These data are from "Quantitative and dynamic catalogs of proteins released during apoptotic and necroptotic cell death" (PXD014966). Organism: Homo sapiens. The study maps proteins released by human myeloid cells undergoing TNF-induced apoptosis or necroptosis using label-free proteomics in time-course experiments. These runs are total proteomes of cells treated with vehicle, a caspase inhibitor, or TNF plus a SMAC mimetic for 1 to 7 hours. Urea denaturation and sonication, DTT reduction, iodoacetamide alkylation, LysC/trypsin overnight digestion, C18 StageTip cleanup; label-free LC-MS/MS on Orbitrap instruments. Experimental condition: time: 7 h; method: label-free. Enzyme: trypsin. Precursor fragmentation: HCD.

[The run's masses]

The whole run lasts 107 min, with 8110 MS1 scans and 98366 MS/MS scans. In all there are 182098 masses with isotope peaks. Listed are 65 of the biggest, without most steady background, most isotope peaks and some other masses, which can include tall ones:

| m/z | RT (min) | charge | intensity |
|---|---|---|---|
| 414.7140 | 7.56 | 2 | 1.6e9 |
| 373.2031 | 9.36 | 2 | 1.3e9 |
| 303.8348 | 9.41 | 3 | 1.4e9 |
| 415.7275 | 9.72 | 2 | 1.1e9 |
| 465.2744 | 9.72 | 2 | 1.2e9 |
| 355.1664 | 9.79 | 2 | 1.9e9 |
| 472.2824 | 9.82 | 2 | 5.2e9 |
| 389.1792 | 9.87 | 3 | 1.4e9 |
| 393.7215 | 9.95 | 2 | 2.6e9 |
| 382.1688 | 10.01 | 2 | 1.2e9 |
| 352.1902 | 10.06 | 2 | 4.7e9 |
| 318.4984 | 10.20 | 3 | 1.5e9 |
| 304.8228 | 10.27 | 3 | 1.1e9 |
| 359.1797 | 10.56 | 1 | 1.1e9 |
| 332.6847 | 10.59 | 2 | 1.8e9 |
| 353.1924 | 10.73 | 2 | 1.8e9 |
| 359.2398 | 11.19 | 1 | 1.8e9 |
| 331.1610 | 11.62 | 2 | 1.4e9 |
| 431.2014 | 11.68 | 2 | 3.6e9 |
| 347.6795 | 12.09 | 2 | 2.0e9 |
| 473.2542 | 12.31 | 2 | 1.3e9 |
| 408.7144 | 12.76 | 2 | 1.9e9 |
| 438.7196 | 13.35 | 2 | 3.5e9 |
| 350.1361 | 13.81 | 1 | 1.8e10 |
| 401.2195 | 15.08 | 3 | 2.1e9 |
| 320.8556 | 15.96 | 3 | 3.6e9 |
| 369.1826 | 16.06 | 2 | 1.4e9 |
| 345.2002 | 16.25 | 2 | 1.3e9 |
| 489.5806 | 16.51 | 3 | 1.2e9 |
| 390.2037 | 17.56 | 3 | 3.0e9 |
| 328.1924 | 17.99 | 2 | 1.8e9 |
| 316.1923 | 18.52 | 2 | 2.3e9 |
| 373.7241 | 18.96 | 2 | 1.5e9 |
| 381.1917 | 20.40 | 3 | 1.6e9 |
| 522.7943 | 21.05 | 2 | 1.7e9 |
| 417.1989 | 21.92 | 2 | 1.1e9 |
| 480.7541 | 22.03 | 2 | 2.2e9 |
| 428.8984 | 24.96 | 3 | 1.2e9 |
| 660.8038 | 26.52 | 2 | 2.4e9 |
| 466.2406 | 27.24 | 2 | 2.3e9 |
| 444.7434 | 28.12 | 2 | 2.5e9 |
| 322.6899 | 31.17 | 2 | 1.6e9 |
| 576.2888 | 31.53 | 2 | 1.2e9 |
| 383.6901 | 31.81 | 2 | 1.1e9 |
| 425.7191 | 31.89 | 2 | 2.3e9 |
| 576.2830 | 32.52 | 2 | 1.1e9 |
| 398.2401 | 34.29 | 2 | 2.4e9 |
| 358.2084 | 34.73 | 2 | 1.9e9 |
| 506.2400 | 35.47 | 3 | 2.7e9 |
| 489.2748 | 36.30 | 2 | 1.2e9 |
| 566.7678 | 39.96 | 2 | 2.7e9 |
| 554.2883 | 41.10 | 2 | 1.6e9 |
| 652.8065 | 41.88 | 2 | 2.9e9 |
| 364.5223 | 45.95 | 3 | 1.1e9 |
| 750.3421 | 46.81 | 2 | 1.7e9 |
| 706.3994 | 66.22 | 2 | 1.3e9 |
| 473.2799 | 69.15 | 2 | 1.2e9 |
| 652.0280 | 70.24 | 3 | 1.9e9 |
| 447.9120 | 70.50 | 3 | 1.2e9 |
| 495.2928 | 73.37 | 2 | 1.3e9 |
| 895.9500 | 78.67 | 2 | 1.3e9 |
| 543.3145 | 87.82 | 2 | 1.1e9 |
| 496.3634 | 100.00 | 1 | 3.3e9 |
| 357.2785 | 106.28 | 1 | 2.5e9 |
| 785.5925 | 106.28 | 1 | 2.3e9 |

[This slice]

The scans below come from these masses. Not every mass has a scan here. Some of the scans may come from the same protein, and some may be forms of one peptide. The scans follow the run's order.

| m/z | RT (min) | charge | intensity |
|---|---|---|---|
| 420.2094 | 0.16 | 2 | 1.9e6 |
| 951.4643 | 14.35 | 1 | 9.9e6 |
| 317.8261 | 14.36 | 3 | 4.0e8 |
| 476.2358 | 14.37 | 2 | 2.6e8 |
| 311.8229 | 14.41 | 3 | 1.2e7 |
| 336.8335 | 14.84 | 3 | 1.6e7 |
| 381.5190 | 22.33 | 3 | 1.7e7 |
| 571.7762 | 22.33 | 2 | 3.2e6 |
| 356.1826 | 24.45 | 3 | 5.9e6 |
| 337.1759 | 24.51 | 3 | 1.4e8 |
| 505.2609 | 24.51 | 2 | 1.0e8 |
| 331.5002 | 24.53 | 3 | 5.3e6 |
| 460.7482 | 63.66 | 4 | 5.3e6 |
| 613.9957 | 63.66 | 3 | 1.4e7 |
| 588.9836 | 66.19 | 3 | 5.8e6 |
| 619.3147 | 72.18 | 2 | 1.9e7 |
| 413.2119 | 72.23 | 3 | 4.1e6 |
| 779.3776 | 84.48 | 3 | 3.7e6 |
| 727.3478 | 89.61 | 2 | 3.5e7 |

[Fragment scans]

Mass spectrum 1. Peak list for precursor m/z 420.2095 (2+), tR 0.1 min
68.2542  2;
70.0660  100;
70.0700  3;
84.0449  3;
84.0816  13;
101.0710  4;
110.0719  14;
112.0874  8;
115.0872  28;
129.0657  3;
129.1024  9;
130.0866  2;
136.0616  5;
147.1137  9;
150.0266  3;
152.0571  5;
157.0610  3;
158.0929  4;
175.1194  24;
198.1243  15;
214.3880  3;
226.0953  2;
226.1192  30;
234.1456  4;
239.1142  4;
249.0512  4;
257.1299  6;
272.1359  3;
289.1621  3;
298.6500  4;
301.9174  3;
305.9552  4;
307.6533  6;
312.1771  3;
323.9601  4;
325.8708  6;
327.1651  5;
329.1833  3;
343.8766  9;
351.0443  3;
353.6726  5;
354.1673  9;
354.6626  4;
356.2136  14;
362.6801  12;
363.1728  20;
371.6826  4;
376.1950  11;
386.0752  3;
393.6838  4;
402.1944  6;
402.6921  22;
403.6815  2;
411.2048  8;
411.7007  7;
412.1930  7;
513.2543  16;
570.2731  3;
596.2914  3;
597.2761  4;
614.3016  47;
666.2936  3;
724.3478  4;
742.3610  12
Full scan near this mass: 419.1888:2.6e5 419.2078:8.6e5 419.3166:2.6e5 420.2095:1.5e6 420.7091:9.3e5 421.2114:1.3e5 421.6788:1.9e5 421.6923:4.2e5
Best match: PQTHSNR
Estimated probability: 0.99
Protein: Heat shock protein HSP 90-beta (HSP90AB1, P08238)
Ion assignments: 70.0660: Imm-P | 614.3016: y5 | 226.1192: b2 | 175.1194: y1 | 363.1728: y6-NH3^2 | 513.2543: y4 | 198.1243: a2 | 110.0719: Imm-H | 742.3610: y6 | 362.6801: y6-H2O^2 | 376.1950: y3 | 112.0874: Imm-R-NH3 | 411.2048: precursor-H2O^2 | 411.7007: precursor-NH3^2 | 257.1299: y4^2 | 307.6533: y5^2 | 327.1651: b3 | 101.0710: Imm-Q | 239.1142: int(TH) | 597.2761: y5-NH3 | 158.0929: y1-NH3 | 724.3478: y6-H2O | 298.6500: y5-H2O^2 | 371.6826: y6^2 | 84.0449: Imm-Q-NH3 | 596.2914: y5-H2O | 272.1359: y2-NH3 | 289.1621: y2

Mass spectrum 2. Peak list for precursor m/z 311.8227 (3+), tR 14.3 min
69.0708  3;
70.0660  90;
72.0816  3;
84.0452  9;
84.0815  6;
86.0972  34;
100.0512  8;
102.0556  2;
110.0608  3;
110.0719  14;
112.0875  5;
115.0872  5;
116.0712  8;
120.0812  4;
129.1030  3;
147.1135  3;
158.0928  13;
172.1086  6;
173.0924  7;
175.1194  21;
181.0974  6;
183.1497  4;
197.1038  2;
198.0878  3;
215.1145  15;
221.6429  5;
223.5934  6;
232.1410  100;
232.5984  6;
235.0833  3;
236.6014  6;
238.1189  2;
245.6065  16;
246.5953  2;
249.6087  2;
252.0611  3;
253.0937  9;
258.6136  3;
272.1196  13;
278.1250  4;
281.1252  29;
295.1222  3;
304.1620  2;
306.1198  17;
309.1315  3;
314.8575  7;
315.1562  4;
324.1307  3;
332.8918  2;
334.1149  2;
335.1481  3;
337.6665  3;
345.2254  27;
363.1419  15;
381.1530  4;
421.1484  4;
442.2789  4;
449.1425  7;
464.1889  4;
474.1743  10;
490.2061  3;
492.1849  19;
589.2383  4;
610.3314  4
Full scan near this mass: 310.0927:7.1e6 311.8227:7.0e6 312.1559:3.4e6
Best match: ADHGE[Dehydrated]PIGR
Estimated probability: 0.80
Competing matches: AD[Dehydrated]HGEPIGR, probability 0.05
The site of the modification is ambiguous.
Protein: Heat shock protein HSP 90-beta (HSP90AB1, P08238) (or a close relative)
Ion assignments (best match): 232.1410: y2 | 70.0660: Imm-P | 86.0972: Imm-L/I | 345.2254: y3 | 175.1194: y1 | 492.1849: b5 | 306.1198: b3-H2O | 363.1419: b4-H2O | 215.1145: y2-NH3 | 110.0719: Imm-H | 158.0928: y1-NH3 | 474.1743: b5-H2O | 253.0937: int(DH) | 221.6429: y4^2 | 112.0875: Imm-R-NH3 | 442.2789: y4 | 421.1484: int(DHGE[Dehydrated]) | 610.3314: y6 | 381.1530: b4 | 464.1889: a5 | 589.2383: b6 | 295.1222: b6^2 | 324.1307: b3 | 246.5953: b5^2

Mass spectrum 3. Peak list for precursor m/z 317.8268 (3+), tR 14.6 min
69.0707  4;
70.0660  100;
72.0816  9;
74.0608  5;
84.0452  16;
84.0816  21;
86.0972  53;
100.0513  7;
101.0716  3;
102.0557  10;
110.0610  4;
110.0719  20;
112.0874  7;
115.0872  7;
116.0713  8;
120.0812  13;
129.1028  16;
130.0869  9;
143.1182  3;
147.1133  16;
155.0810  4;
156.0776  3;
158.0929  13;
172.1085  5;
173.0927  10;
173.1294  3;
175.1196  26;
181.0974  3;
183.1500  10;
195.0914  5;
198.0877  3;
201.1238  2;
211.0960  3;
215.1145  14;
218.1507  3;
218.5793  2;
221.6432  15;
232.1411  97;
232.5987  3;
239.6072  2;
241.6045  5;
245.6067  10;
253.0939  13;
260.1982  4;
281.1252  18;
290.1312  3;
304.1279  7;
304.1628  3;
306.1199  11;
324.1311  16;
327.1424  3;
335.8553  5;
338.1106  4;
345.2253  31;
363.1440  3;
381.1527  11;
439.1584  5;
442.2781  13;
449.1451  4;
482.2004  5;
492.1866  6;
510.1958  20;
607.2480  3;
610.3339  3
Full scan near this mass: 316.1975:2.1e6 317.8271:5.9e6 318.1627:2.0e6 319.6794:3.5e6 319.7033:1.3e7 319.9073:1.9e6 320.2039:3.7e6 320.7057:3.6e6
Best match: ADHGEPIGR
Estimated probability: 0.99
Protein: Heat shock protein HSP 90-beta (HSP90AB1, P08238) (or a close relative)
Ion assignments: 70.0660: Imm-P | 232.1411: y2 | 86.0972: Imm-L/I | 345.2253: y3 | 175.1196: y1 | 110.0719: Imm-H | 510.1958: b5 | 84.0452: Imm-E-H2O | 324.1311: b3 | 221.6432: y4^2 | 215.1145: y2-NH3 | 442.2781: y4 | 158.0929: y1-NH3 | 253.0939: int(DH) | 381.1527: b4 | 306.1199: b3-H2O | 102.0557: Imm-E | 112.0874: Imm-R-NH3 | 304.1279: b6^2 | 492.1866: b5-H2O | 439.1584: int(DHGE) | 482.2004: a5 | 363.1440: b4-H2O | 607.2480: b6 | 610.3339: y6-H2O

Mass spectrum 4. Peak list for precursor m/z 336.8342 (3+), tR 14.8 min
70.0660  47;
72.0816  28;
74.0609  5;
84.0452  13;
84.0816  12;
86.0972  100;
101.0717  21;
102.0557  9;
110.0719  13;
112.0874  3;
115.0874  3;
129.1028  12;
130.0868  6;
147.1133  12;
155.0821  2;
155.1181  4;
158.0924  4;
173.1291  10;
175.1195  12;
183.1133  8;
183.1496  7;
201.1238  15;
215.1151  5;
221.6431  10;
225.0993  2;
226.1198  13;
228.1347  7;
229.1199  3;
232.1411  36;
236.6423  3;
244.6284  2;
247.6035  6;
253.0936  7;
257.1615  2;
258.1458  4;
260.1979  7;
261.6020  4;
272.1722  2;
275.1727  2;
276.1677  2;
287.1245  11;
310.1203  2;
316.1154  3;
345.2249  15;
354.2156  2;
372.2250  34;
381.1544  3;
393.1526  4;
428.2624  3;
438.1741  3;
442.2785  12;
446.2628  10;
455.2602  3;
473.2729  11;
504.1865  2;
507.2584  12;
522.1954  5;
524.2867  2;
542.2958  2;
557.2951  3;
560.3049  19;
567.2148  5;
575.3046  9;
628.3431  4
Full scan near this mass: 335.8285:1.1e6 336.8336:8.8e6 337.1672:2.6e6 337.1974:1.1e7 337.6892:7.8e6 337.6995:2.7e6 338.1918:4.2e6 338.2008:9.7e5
Best match: [Carbamidomethyl]-ADHGEPIGR
Estimated probability: 0.45
Competing matches: ADH[Carbamidomethyl]GEPIGR, probability 0.25
The site of the modification is ambiguous.
Protein: Heat shock protein HSP 90-beta (HSP90AB1, P08238) (or a close relative), if the peptide is right
Ion assignments (best match): 86.0972: Imm-L/I | 70.0660: Imm-P | 232.1411: y2 | 101.0717: a1 | 345.2249: y3 | 110.0719: Imm-H | 84.0452: Imm-E-H2O | 442.2785: y4 | 175.1195: y1 | 221.6431: y4^2 | 102.0557: Imm-E | 253.0936: int(DH) | 567.2148: b5 | 215.1151: y2-NH3 | 158.0924: y1-NH3 | 628.3431: y6 | 112.0874: Imm-R-NH3 | 381.1544: b3 | 438.1741: b4 | 225.0993: int(DH-CO)

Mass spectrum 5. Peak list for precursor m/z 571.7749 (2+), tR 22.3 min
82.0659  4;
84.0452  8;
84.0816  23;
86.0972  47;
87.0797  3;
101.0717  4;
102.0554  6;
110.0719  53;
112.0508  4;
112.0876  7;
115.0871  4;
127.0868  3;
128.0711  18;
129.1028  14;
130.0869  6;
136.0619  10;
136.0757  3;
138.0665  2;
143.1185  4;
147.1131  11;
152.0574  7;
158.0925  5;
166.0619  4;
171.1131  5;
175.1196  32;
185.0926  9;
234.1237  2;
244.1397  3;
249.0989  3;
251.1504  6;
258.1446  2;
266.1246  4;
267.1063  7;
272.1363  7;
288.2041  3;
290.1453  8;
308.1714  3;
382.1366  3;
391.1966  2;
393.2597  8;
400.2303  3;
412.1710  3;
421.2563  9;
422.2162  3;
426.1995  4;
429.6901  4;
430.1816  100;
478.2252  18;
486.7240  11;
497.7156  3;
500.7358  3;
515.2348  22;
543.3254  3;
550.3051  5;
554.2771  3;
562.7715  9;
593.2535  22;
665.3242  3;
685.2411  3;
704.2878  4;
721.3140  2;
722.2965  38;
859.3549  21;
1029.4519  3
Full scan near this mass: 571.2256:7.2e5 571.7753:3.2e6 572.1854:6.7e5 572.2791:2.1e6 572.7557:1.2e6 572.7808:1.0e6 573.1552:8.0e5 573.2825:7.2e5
Best match: LGIHEDSTN[Deamidated]R
Estimated probability: 0.98
Protein: Heat shock protein HSP 90-beta (HSP90AB1, P08238)
Ion assignments: 430.1816: y7^2 | 110.0719: Imm-H | 86.0972: Imm-L/I | 722.2965: y6 | 175.1196: y1 | 515.2348: y9^2 | 593.2535: y5 | 859.3549: y7 | 478.2252: y4 | 486.7240: y8^2 | 421.2563: b4 | 562.7715: precursor-H2O^2 | 393.2597: a4 | 290.1453: y2 | 84.0452: Imm-E-H2O | 112.0876: Imm-R-NH3 | 272.1363: y2-H2O | 102.0554: Imm-E | 251.1504: int(IH) | 171.1131: b2 | 550.3051: b5 | 158.0925: y1-NH3 | 704.2878: y6-H2O | 143.1185: a2 | 382.1366: int(HED) | 665.3242: b6 | 308.1714: int(GIH) | 1029.4519: y9 | 391.1966: y3

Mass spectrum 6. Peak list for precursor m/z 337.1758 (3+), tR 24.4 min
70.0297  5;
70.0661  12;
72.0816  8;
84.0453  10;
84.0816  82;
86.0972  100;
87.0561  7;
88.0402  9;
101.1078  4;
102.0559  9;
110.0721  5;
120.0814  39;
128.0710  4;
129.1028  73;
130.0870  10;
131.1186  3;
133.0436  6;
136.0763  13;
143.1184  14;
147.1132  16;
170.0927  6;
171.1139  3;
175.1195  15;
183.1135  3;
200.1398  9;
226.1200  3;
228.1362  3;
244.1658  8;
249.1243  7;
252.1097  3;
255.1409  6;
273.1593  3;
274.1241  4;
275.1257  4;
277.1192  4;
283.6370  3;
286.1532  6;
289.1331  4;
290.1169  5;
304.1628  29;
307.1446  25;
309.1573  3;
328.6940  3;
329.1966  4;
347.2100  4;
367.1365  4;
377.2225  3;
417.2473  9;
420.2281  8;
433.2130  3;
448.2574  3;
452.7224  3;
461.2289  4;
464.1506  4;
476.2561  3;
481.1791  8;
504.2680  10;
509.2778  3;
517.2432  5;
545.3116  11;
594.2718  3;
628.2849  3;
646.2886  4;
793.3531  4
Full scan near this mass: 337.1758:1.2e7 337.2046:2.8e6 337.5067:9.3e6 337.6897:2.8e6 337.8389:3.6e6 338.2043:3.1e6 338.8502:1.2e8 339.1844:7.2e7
Best match: AKFENLC[Carbamidomethyl]K
Estimated probability: 0.99
Protein: Heat shock protein HSP 90-beta (HSP90AB1, P08238) (or a close relative)
Ion assignments: 86.0972: Imm-L/I | 84.0816: Imm-K-NH3 | 129.1028: y1-H2O | 120.0814: Imm-F | 307.1446: y2 | 147.1132: y1 | 130.0870: y1-NH3 | 84.0453: Imm-E-H2O | 102.0559: Imm-E | 200.1398: b2 | 420.2281: y3 | 87.0561: Imm-N | 133.0436: Imm-C(cam) | 290.1169: y2-NH3 | 517.2432: y4-NH3 | 793.3531: y6-NH3 | 461.2289: y7-NH3^2 | 101.1078: Imm-K | 347.2100: b3 | 289.1331: y2-H2O | 329.1966: b3-H2O | 646.2886: y5-NH3 | 183.1135: b2-NH3 | 476.2561: b4 | 448.2574: a4

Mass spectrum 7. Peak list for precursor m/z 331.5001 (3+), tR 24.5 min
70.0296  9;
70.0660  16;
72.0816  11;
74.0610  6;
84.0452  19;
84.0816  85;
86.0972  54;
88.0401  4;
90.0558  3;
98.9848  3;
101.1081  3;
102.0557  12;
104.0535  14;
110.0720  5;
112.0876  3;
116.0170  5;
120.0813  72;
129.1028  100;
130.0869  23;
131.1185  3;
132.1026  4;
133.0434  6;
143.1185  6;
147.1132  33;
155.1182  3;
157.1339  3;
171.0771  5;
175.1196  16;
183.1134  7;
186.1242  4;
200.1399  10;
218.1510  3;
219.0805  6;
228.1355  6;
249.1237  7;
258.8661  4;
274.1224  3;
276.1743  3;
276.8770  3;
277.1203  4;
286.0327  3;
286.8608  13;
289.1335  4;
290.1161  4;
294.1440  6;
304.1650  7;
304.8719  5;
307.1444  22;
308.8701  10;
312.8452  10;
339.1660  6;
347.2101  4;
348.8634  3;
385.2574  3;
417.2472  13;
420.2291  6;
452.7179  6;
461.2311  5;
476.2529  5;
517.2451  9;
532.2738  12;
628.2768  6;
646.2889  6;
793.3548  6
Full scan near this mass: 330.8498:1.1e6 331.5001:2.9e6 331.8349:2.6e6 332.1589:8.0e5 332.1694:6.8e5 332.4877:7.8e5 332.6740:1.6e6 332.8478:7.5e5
Compared with scan 6, this peptide measures about 17.03 Da lighter. Recurring here: that scan's b2, b3, b4, y1, y2 and y3.
Best match: AKFEN[Ammonia-loss]LC[Carbamidomethyl]K
Estimated probability: 0.90
Protein: Heat shock protein HSP 90-beta (HSP90AB1, P08238) (or a close relative)
Ion assignments: 129.1028: y1-H2O | 84.0816: Imm-K-NH3 | 120.0813: Imm-F | 86.0972: Imm-L/I | 147.1132: y1 | 130.0869: y1-NH3 | 307.1444: y2 | 84.0452: Imm-E-H2O | 102.0557: Imm-E | 200.1399: b2 | 517.2451: y4 | 183.1134: b2-NH3 | 74.0610: y1^2 | 133.0434: Imm-C(cam) | 793.3548: y6 | 628.2768: y5-H2O | 420.2291: y3 | 646.2889: y5 | 452.7179: y7-NH3^2 | 461.2311: y7^2 | 476.2529: b4 | 290.1161: y2-NH3 | 347.2101: b3 | 289.1335: y2-H2O | 101.1081: Imm-K

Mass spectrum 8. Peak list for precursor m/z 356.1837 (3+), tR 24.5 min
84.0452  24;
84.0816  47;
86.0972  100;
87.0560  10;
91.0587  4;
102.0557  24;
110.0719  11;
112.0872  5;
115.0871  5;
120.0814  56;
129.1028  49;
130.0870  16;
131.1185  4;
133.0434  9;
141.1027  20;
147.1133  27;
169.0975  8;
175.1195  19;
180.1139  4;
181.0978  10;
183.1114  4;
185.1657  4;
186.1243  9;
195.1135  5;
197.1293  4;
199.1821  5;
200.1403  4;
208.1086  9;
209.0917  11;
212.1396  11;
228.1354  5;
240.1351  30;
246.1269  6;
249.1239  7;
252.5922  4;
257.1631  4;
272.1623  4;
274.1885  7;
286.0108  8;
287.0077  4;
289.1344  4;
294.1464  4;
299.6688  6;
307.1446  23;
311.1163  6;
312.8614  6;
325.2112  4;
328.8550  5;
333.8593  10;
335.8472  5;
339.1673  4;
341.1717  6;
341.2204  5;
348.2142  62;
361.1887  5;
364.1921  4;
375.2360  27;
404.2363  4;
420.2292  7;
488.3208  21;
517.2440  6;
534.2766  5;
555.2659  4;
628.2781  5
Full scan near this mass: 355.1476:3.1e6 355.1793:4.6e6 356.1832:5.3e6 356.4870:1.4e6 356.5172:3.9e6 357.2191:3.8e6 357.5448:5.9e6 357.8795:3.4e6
Relative to scan 6, this peptide measures about 57.02 Da heavier. Shared peaks include that scan's y1, y2 and y3. Shifted by that mass: scan 6's b2 to 257.1631, b3 to 404.2363.
Best match: [Carbamidomethyl]-AKFENLC[Carbamidomethyl]K
Estimated probability: 0.65
Protein: Heat shock protein HSP 90-beta (HSP90AB1, P08238) (or a close relative), if the peptide is right
Ion assignments: 86.0972: Imm-L/I | 120.0814: Imm-F | 129.1028: y1-H2O | 84.0816: Imm-K-NH3 | 240.1351: b2-NH3 | 147.1133: y1 | 102.0557: Imm-E | 84.0452: Imm-E-H2O | 307.1446: y2 | 130.0870: y1-NH3 | 87.0560: Imm-N | 133.0434: Imm-C(cam) | 420.2292: y3 | 517.2440: y4-NH3 | 534.2766: y4 | 257.1631: b2 | 404.2363: b3 | 289.1344: y2-H2O

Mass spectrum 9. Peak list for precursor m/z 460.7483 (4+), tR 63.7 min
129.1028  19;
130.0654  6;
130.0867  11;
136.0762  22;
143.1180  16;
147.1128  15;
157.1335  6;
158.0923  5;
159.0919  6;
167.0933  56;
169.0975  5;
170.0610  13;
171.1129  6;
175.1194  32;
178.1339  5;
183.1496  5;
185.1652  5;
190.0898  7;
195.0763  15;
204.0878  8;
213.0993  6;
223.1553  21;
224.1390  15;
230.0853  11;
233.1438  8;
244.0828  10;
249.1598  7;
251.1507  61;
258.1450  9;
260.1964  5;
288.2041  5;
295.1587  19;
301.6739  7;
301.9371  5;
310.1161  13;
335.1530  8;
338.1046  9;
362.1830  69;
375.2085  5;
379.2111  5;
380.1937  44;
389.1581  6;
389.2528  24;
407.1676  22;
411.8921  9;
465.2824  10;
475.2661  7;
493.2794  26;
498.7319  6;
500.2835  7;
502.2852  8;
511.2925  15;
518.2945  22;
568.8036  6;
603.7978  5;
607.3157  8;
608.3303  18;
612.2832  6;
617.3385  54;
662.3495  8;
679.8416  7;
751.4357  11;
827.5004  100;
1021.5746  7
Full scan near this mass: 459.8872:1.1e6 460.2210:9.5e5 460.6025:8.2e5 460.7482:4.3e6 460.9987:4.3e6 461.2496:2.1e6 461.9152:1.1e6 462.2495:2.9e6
Best match: HLEINPDH[Carbamidomethyl]PIVETLR
Estimated probability: 0.90
Protein: Heat shock protein HSP 90-beta (HSP90AB1, P08238)
Ion assignments: 827.5004: y7 | 362.1830: b3-H2O | 251.1507: b2 | 617.3385: y10^2 | 380.1937: b3 | 175.1194: y1 | 493.2794: b4 | 389.2528: y3 | 407.1676: int(PDH[Carbamidomethyl]) | 518.2945: y4 | 223.1553: a2 | 295.1587: b5-H2O^2 | 608.3303: y10-H2O^2 | 511.2925: y8^2 | 310.1161: int(DH[Carbamidomethyl]) | 465.2824: a4 | 411.8921: y10^3 | 502.2852: y8-H2O^2 | 607.3157: b5 | 233.1438: b2-H2O | 475.2661: b4-H2O | 500.2835: y4-H2O | 1021.5746: y8 | 568.8036: y9^2 | 498.7319: b8-NH3^2 | 288.2041: y2 | 603.7978: b10-NH3^2 | 158.0923: y1-NH3

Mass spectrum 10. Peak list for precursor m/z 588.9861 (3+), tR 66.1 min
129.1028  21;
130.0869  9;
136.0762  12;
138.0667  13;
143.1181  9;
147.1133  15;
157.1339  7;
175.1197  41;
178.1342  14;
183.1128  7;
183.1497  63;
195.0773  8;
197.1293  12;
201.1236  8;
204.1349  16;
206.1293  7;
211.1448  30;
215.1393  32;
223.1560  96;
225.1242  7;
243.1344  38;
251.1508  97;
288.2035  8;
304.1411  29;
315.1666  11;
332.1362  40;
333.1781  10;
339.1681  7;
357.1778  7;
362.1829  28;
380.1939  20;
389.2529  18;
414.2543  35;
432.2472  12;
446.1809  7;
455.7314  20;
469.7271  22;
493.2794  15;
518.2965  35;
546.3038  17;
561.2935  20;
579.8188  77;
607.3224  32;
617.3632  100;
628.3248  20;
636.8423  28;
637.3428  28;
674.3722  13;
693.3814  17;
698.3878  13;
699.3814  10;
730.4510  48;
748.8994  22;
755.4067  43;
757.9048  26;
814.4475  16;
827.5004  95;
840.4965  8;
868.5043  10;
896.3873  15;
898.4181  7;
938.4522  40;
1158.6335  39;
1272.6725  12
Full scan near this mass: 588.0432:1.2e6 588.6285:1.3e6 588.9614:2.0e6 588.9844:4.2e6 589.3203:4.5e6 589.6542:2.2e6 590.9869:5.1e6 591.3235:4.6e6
Relative to scan 9, the neutral mass is about 75.03 Da lighter. The peaks in common include scan 9's b3, b4, b5, y1, y2, y3, y4 and y7. Moved by the same mass, divided by the ion's charge: that scan's y10^2 to 579.8188.
Best match: HLEINPD[Dehydrated]HPIVETLR
Estimated probability: 0.85
Protein: Heat shock protein HSP 90-beta (HSP90AB1, P08238)
Ion assignments: 617.3632: y5 | 251.1508: b2 | 223.1560: a2 | 827.5004: y7 | 579.8188: y10^2 | 183.1497: int(PI-CO) | 730.4510: y6 | 175.1197: y1 | 938.4522: b8 | 332.1362: int(PD[Dehydrated]H) | 1158.6335: y10 | 243.1344: int(LE) | 414.2543: y7^2 | 518.2965: y4 | 607.3224: b5 | 215.1393: int(TL) | 211.1448: int(PI) | 637.3428: y11^2+i | 636.8423: y11^2 | 362.1829: b3-H2O | 757.9048: y13^2 | 748.8994: y13-H2O^2 | 469.7271: b8^2 | 628.3248: y11-NH3^2 | 380.1939: b3 | 389.2529: y3 | 693.3814: y12^2 | 814.4475: y14^2 | 493.2794: b4 | 1272.6725: y11 | 197.1293: int(TL-H2O) | 195.0773: int(PD[Dehydrated]) | 288.2035: y2 | 446.1809: int(NPD[Dehydrated]H) | 225.1242: int(LE-H2O) | 357.1778: int(EIN) | 339.1681: int(EIN-H2O)

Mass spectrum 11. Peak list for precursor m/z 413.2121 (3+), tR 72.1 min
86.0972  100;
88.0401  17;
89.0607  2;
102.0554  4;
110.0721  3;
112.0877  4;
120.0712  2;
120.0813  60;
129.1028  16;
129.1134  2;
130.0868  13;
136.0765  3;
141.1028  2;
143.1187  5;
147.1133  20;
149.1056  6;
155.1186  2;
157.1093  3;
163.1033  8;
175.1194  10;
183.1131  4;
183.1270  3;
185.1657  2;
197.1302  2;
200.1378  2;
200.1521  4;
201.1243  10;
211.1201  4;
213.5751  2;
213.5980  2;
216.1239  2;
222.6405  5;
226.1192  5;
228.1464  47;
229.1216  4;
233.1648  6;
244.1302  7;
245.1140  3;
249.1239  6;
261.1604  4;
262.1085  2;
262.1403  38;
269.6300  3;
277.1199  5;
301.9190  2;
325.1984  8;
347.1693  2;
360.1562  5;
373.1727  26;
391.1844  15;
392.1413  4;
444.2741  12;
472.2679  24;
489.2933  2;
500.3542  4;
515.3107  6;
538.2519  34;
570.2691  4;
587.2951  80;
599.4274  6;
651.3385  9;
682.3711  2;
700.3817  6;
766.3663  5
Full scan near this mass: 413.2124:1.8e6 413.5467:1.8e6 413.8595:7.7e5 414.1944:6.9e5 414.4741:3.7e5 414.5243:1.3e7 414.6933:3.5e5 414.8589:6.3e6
Best match: RAPFDLFEN[Deamidated]K
Estimated probability: 0.99
Protein: Heat shock protein HSP 90-beta (HSP90AB1, P08238) (or a close relative)
Ion assignments: 86.0972: Imm-L/I | 587.2951: b5 | 120.0813: Imm-F | 228.1464: b2 | 262.1403: y2 | 538.2519: y4 | 373.1727: y3-H2O | 472.2679: b4 | 147.1133: y1 | 88.0401: Imm-D | 129.1028: y1-H2O | 391.1844: y3 | 130.0868: y1-NH3 | 444.2741: a4 | 651.3385: y5 | 163.1033: b3^2 | 325.1984: b3 | 244.1302: y2-H2O | 233.1648: int(LF-CO) | 249.1239: int(FE-CO) | 700.3817: b6 | 766.3663: y6 | 277.1199: int(FE) | 360.1562: int(PFD) | 102.0554: Imm-E | 570.2691: b5-NH3 | 112.0877: Imm-R-NH3 | 200.1521: a2 | 211.1201: b2-NH3 | 261.1604: int(LF) | 245.1140: y2-NH3 | 269.6300: y4^2 | 129.1134: a1 | 682.3711: b6-H2O

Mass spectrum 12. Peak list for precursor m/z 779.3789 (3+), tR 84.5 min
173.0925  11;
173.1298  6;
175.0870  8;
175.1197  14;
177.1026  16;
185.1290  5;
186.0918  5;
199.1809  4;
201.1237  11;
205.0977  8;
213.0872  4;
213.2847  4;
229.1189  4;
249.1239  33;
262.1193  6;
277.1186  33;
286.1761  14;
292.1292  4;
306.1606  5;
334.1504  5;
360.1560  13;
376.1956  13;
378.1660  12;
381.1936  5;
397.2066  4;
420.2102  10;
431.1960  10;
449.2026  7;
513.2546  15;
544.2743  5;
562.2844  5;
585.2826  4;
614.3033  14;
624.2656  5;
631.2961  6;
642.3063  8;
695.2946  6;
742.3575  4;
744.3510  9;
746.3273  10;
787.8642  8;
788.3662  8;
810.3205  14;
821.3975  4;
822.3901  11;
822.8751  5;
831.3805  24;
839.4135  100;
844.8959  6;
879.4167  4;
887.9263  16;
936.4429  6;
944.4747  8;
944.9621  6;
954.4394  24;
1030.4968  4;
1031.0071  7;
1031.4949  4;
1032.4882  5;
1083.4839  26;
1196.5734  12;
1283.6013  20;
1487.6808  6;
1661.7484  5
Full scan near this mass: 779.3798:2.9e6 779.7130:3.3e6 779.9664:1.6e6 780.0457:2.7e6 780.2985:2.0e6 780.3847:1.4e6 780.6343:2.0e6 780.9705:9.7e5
Compared with scan 1, the neutral mass is about 1496.71 Da heavier. Shared peaks include that scan's y1, y3, y4, y5 and y6.
Best match: FETALLSSGFSLEDPQTHSNR
Estimated probability: 0.99
Protein: Heat shock protein HSP 90-beta (HSP90AB1, P08238)
Ion assignments: 839.4135: y7 | 277.1186: b2 | 249.1239: a2 | 1083.4839: y9 | 831.3805: y15^2 | 954.4394: y8 | 1283.6013: y11 | 177.1026: int(GF-CO) | 887.9263: y16^2 | 513.2546: y4 | 175.1197: y1 | 286.1761: int(TAL) | 614.3033: y5 | 376.1956: y3 | 360.1560: b3-H2O | 1196.5734: y10 | 378.1660: b3 | 173.0925: int(TA) | 201.1237: int(LS) | 822.3901: y7-NH3 | 420.2102: y7^2 | 431.1960: b4-H2O | 744.3510: y13^2 | 788.3662: y14^2+i | 205.0977: int(GF) | 944.4747: y17^2 | 642.3063: y11^2 | 787.8642: y14^2 | 449.2026: b4 | 1031.0071: y19^2+i | 1487.6808: y13 | 173.1298: int(LS-CO) | 936.4429: y8-H2O | 822.8751: y15-NH3^2 | 544.2743: b5-H2O | 1661.7484: y15 | 562.2844: b5 | 185.1290: int(AL) | 742.3575: y6 | 821.3975: y7-H2O | 292.1292: int(SGF) | 879.4167: y16-NH3^2 | 213.0872: int(DP) | 1030.4968: y19^2

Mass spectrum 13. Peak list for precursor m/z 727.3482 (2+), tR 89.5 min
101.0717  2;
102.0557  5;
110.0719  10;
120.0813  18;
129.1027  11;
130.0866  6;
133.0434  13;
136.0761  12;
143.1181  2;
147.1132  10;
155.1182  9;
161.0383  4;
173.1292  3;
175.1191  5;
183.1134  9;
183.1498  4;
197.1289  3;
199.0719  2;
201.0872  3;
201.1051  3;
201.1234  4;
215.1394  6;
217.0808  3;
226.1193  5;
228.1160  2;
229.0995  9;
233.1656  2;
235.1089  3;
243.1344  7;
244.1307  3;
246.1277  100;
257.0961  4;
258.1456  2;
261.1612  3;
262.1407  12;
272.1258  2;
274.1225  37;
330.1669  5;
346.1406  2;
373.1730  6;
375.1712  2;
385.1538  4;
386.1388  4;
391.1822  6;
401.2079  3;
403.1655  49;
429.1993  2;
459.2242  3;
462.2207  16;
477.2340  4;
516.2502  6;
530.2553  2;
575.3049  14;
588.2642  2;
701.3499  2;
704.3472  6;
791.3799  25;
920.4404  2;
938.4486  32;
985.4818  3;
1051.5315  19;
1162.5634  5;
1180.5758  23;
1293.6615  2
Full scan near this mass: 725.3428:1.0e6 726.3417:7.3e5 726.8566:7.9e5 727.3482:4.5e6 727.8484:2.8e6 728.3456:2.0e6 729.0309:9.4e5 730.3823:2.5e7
Best match: C[Carbamidomethyl]LELFSELAEDK
Estimated probability: 0.99
Protein: Heat shock protein HSP 90-beta (HSP90AB1, P08238)
Ion assignments: 246.1277: a2 | 403.1655: b3 | 274.1225: b2 | 938.4486: y8 | 791.3799: y7 | 1180.5758: y10 | 1051.5315: y9 | 120.0813: Imm-F | 462.2207: y4 | 575.3049: y5 | 133.0434: a1 | 262.1407: y2 | 129.1027: y1-H2O | 147.1132: y1 | 243.1344: int(LE) | 373.1730: y3-H2O | 391.1822: y3 | 704.3472: y6 | 130.0866: y1-NH3 | 215.1394: int(LE-CO) | 516.2502: b4 | 102.0557: Imm-E | 1162.5634: y10-H2O | 330.1669: int(SEL) | 385.1538: b3-H2O | 477.2340: int(ELFS) | 217.0808: int(SE) | 244.1307: y2-H2O | 235.1089: int(FS) | 261.1612: int(LF) | 201.0872: int(AE) | 375.1712: a3 | 1293.6615: y11 | 429.1993: int(LAED) | 233.1656: int(LF-CO) | 920.4404: y8-H2O | 199.0719: int(SE-H2O)

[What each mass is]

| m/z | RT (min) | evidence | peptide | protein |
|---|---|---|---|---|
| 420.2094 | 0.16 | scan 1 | PQTHSNR | HSP90AB1 |
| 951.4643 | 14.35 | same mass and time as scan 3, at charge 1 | ADHGEPIGR | HSP90AB1 (or a close relative) |
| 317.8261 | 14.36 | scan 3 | ADHGEPIGR | HSP90AB1 (or a close relative) |
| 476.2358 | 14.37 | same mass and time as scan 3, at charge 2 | ADHGEPIGR | HSP90AB1 (or a close relative) |
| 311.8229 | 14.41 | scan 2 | ADHGE[Dehydrated]PIGR (site uncertain) | HSP90AB1 (or a close relative) |
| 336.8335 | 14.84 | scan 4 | [Carbamidomethyl]-ADHGEPIGR (only a guess) | HSP90AB1 (or a close relative), if the peptide is right |
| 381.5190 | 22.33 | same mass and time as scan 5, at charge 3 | LGIHEDSTN[Deamidated]R | HSP90AB1 |
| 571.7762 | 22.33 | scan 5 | LGIHEDSTN[Deamidated]R | HSP90AB1 |
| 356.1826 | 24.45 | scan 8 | [Carbamidomethyl]-AKFENLC[Carbamidomethyl]K (uncertain) | HSP90AB1 (or a close relative), if the peptide is right |
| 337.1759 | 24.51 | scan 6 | AKFENLC[Carbamidomethyl]K | HSP90AB1 (or a close relative) |
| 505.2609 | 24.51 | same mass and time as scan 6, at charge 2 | AKFENLC[Carbamidomethyl]K | HSP90AB1 (or a close relative) |
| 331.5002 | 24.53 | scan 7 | AKFEN[Ammonia-loss]LC[Carbamidomethyl]K | HSP90AB1 (or a close relative) |
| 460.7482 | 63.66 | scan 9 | HLEINPDH[Carbamidomethyl]PIVETLR | HSP90AB1 |
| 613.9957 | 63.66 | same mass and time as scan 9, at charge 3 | HLEINPDH[Carbamidomethyl]PIVETLR | HSP90AB1 |
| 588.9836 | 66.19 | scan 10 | HLEINPD[Dehydrated]HPIVETLR | HSP90AB1 |
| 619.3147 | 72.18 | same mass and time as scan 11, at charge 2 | RAPFDLFEN[Deamidated]K | HSP90AB1 (or a close relative) |
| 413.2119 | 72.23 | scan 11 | RAPFDLFEN[Deamidated]K | HSP90AB1 (or a close relative) |
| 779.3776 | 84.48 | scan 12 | FETALLSSGFSLEDPQTHSNR | HSP90AB1 |
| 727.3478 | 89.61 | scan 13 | C[Carbamidomethyl]LELFSELAEDK | HSP90AB1 |

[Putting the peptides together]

- Scans 1, 2, 3, 5, 6, 7, 9, 10, 11, 12 and 13: 8 peptides of Heat shock protein HSP 90-beta (HSP90AB1, P08238). These scans cover residues 169-177, 338-347, 412-423, 439-448, 558-565, 625-639 and 659-679 of its 724 residues. 3 of the peptides could also come from a close relative. Scans 4 and 8 may belong here too.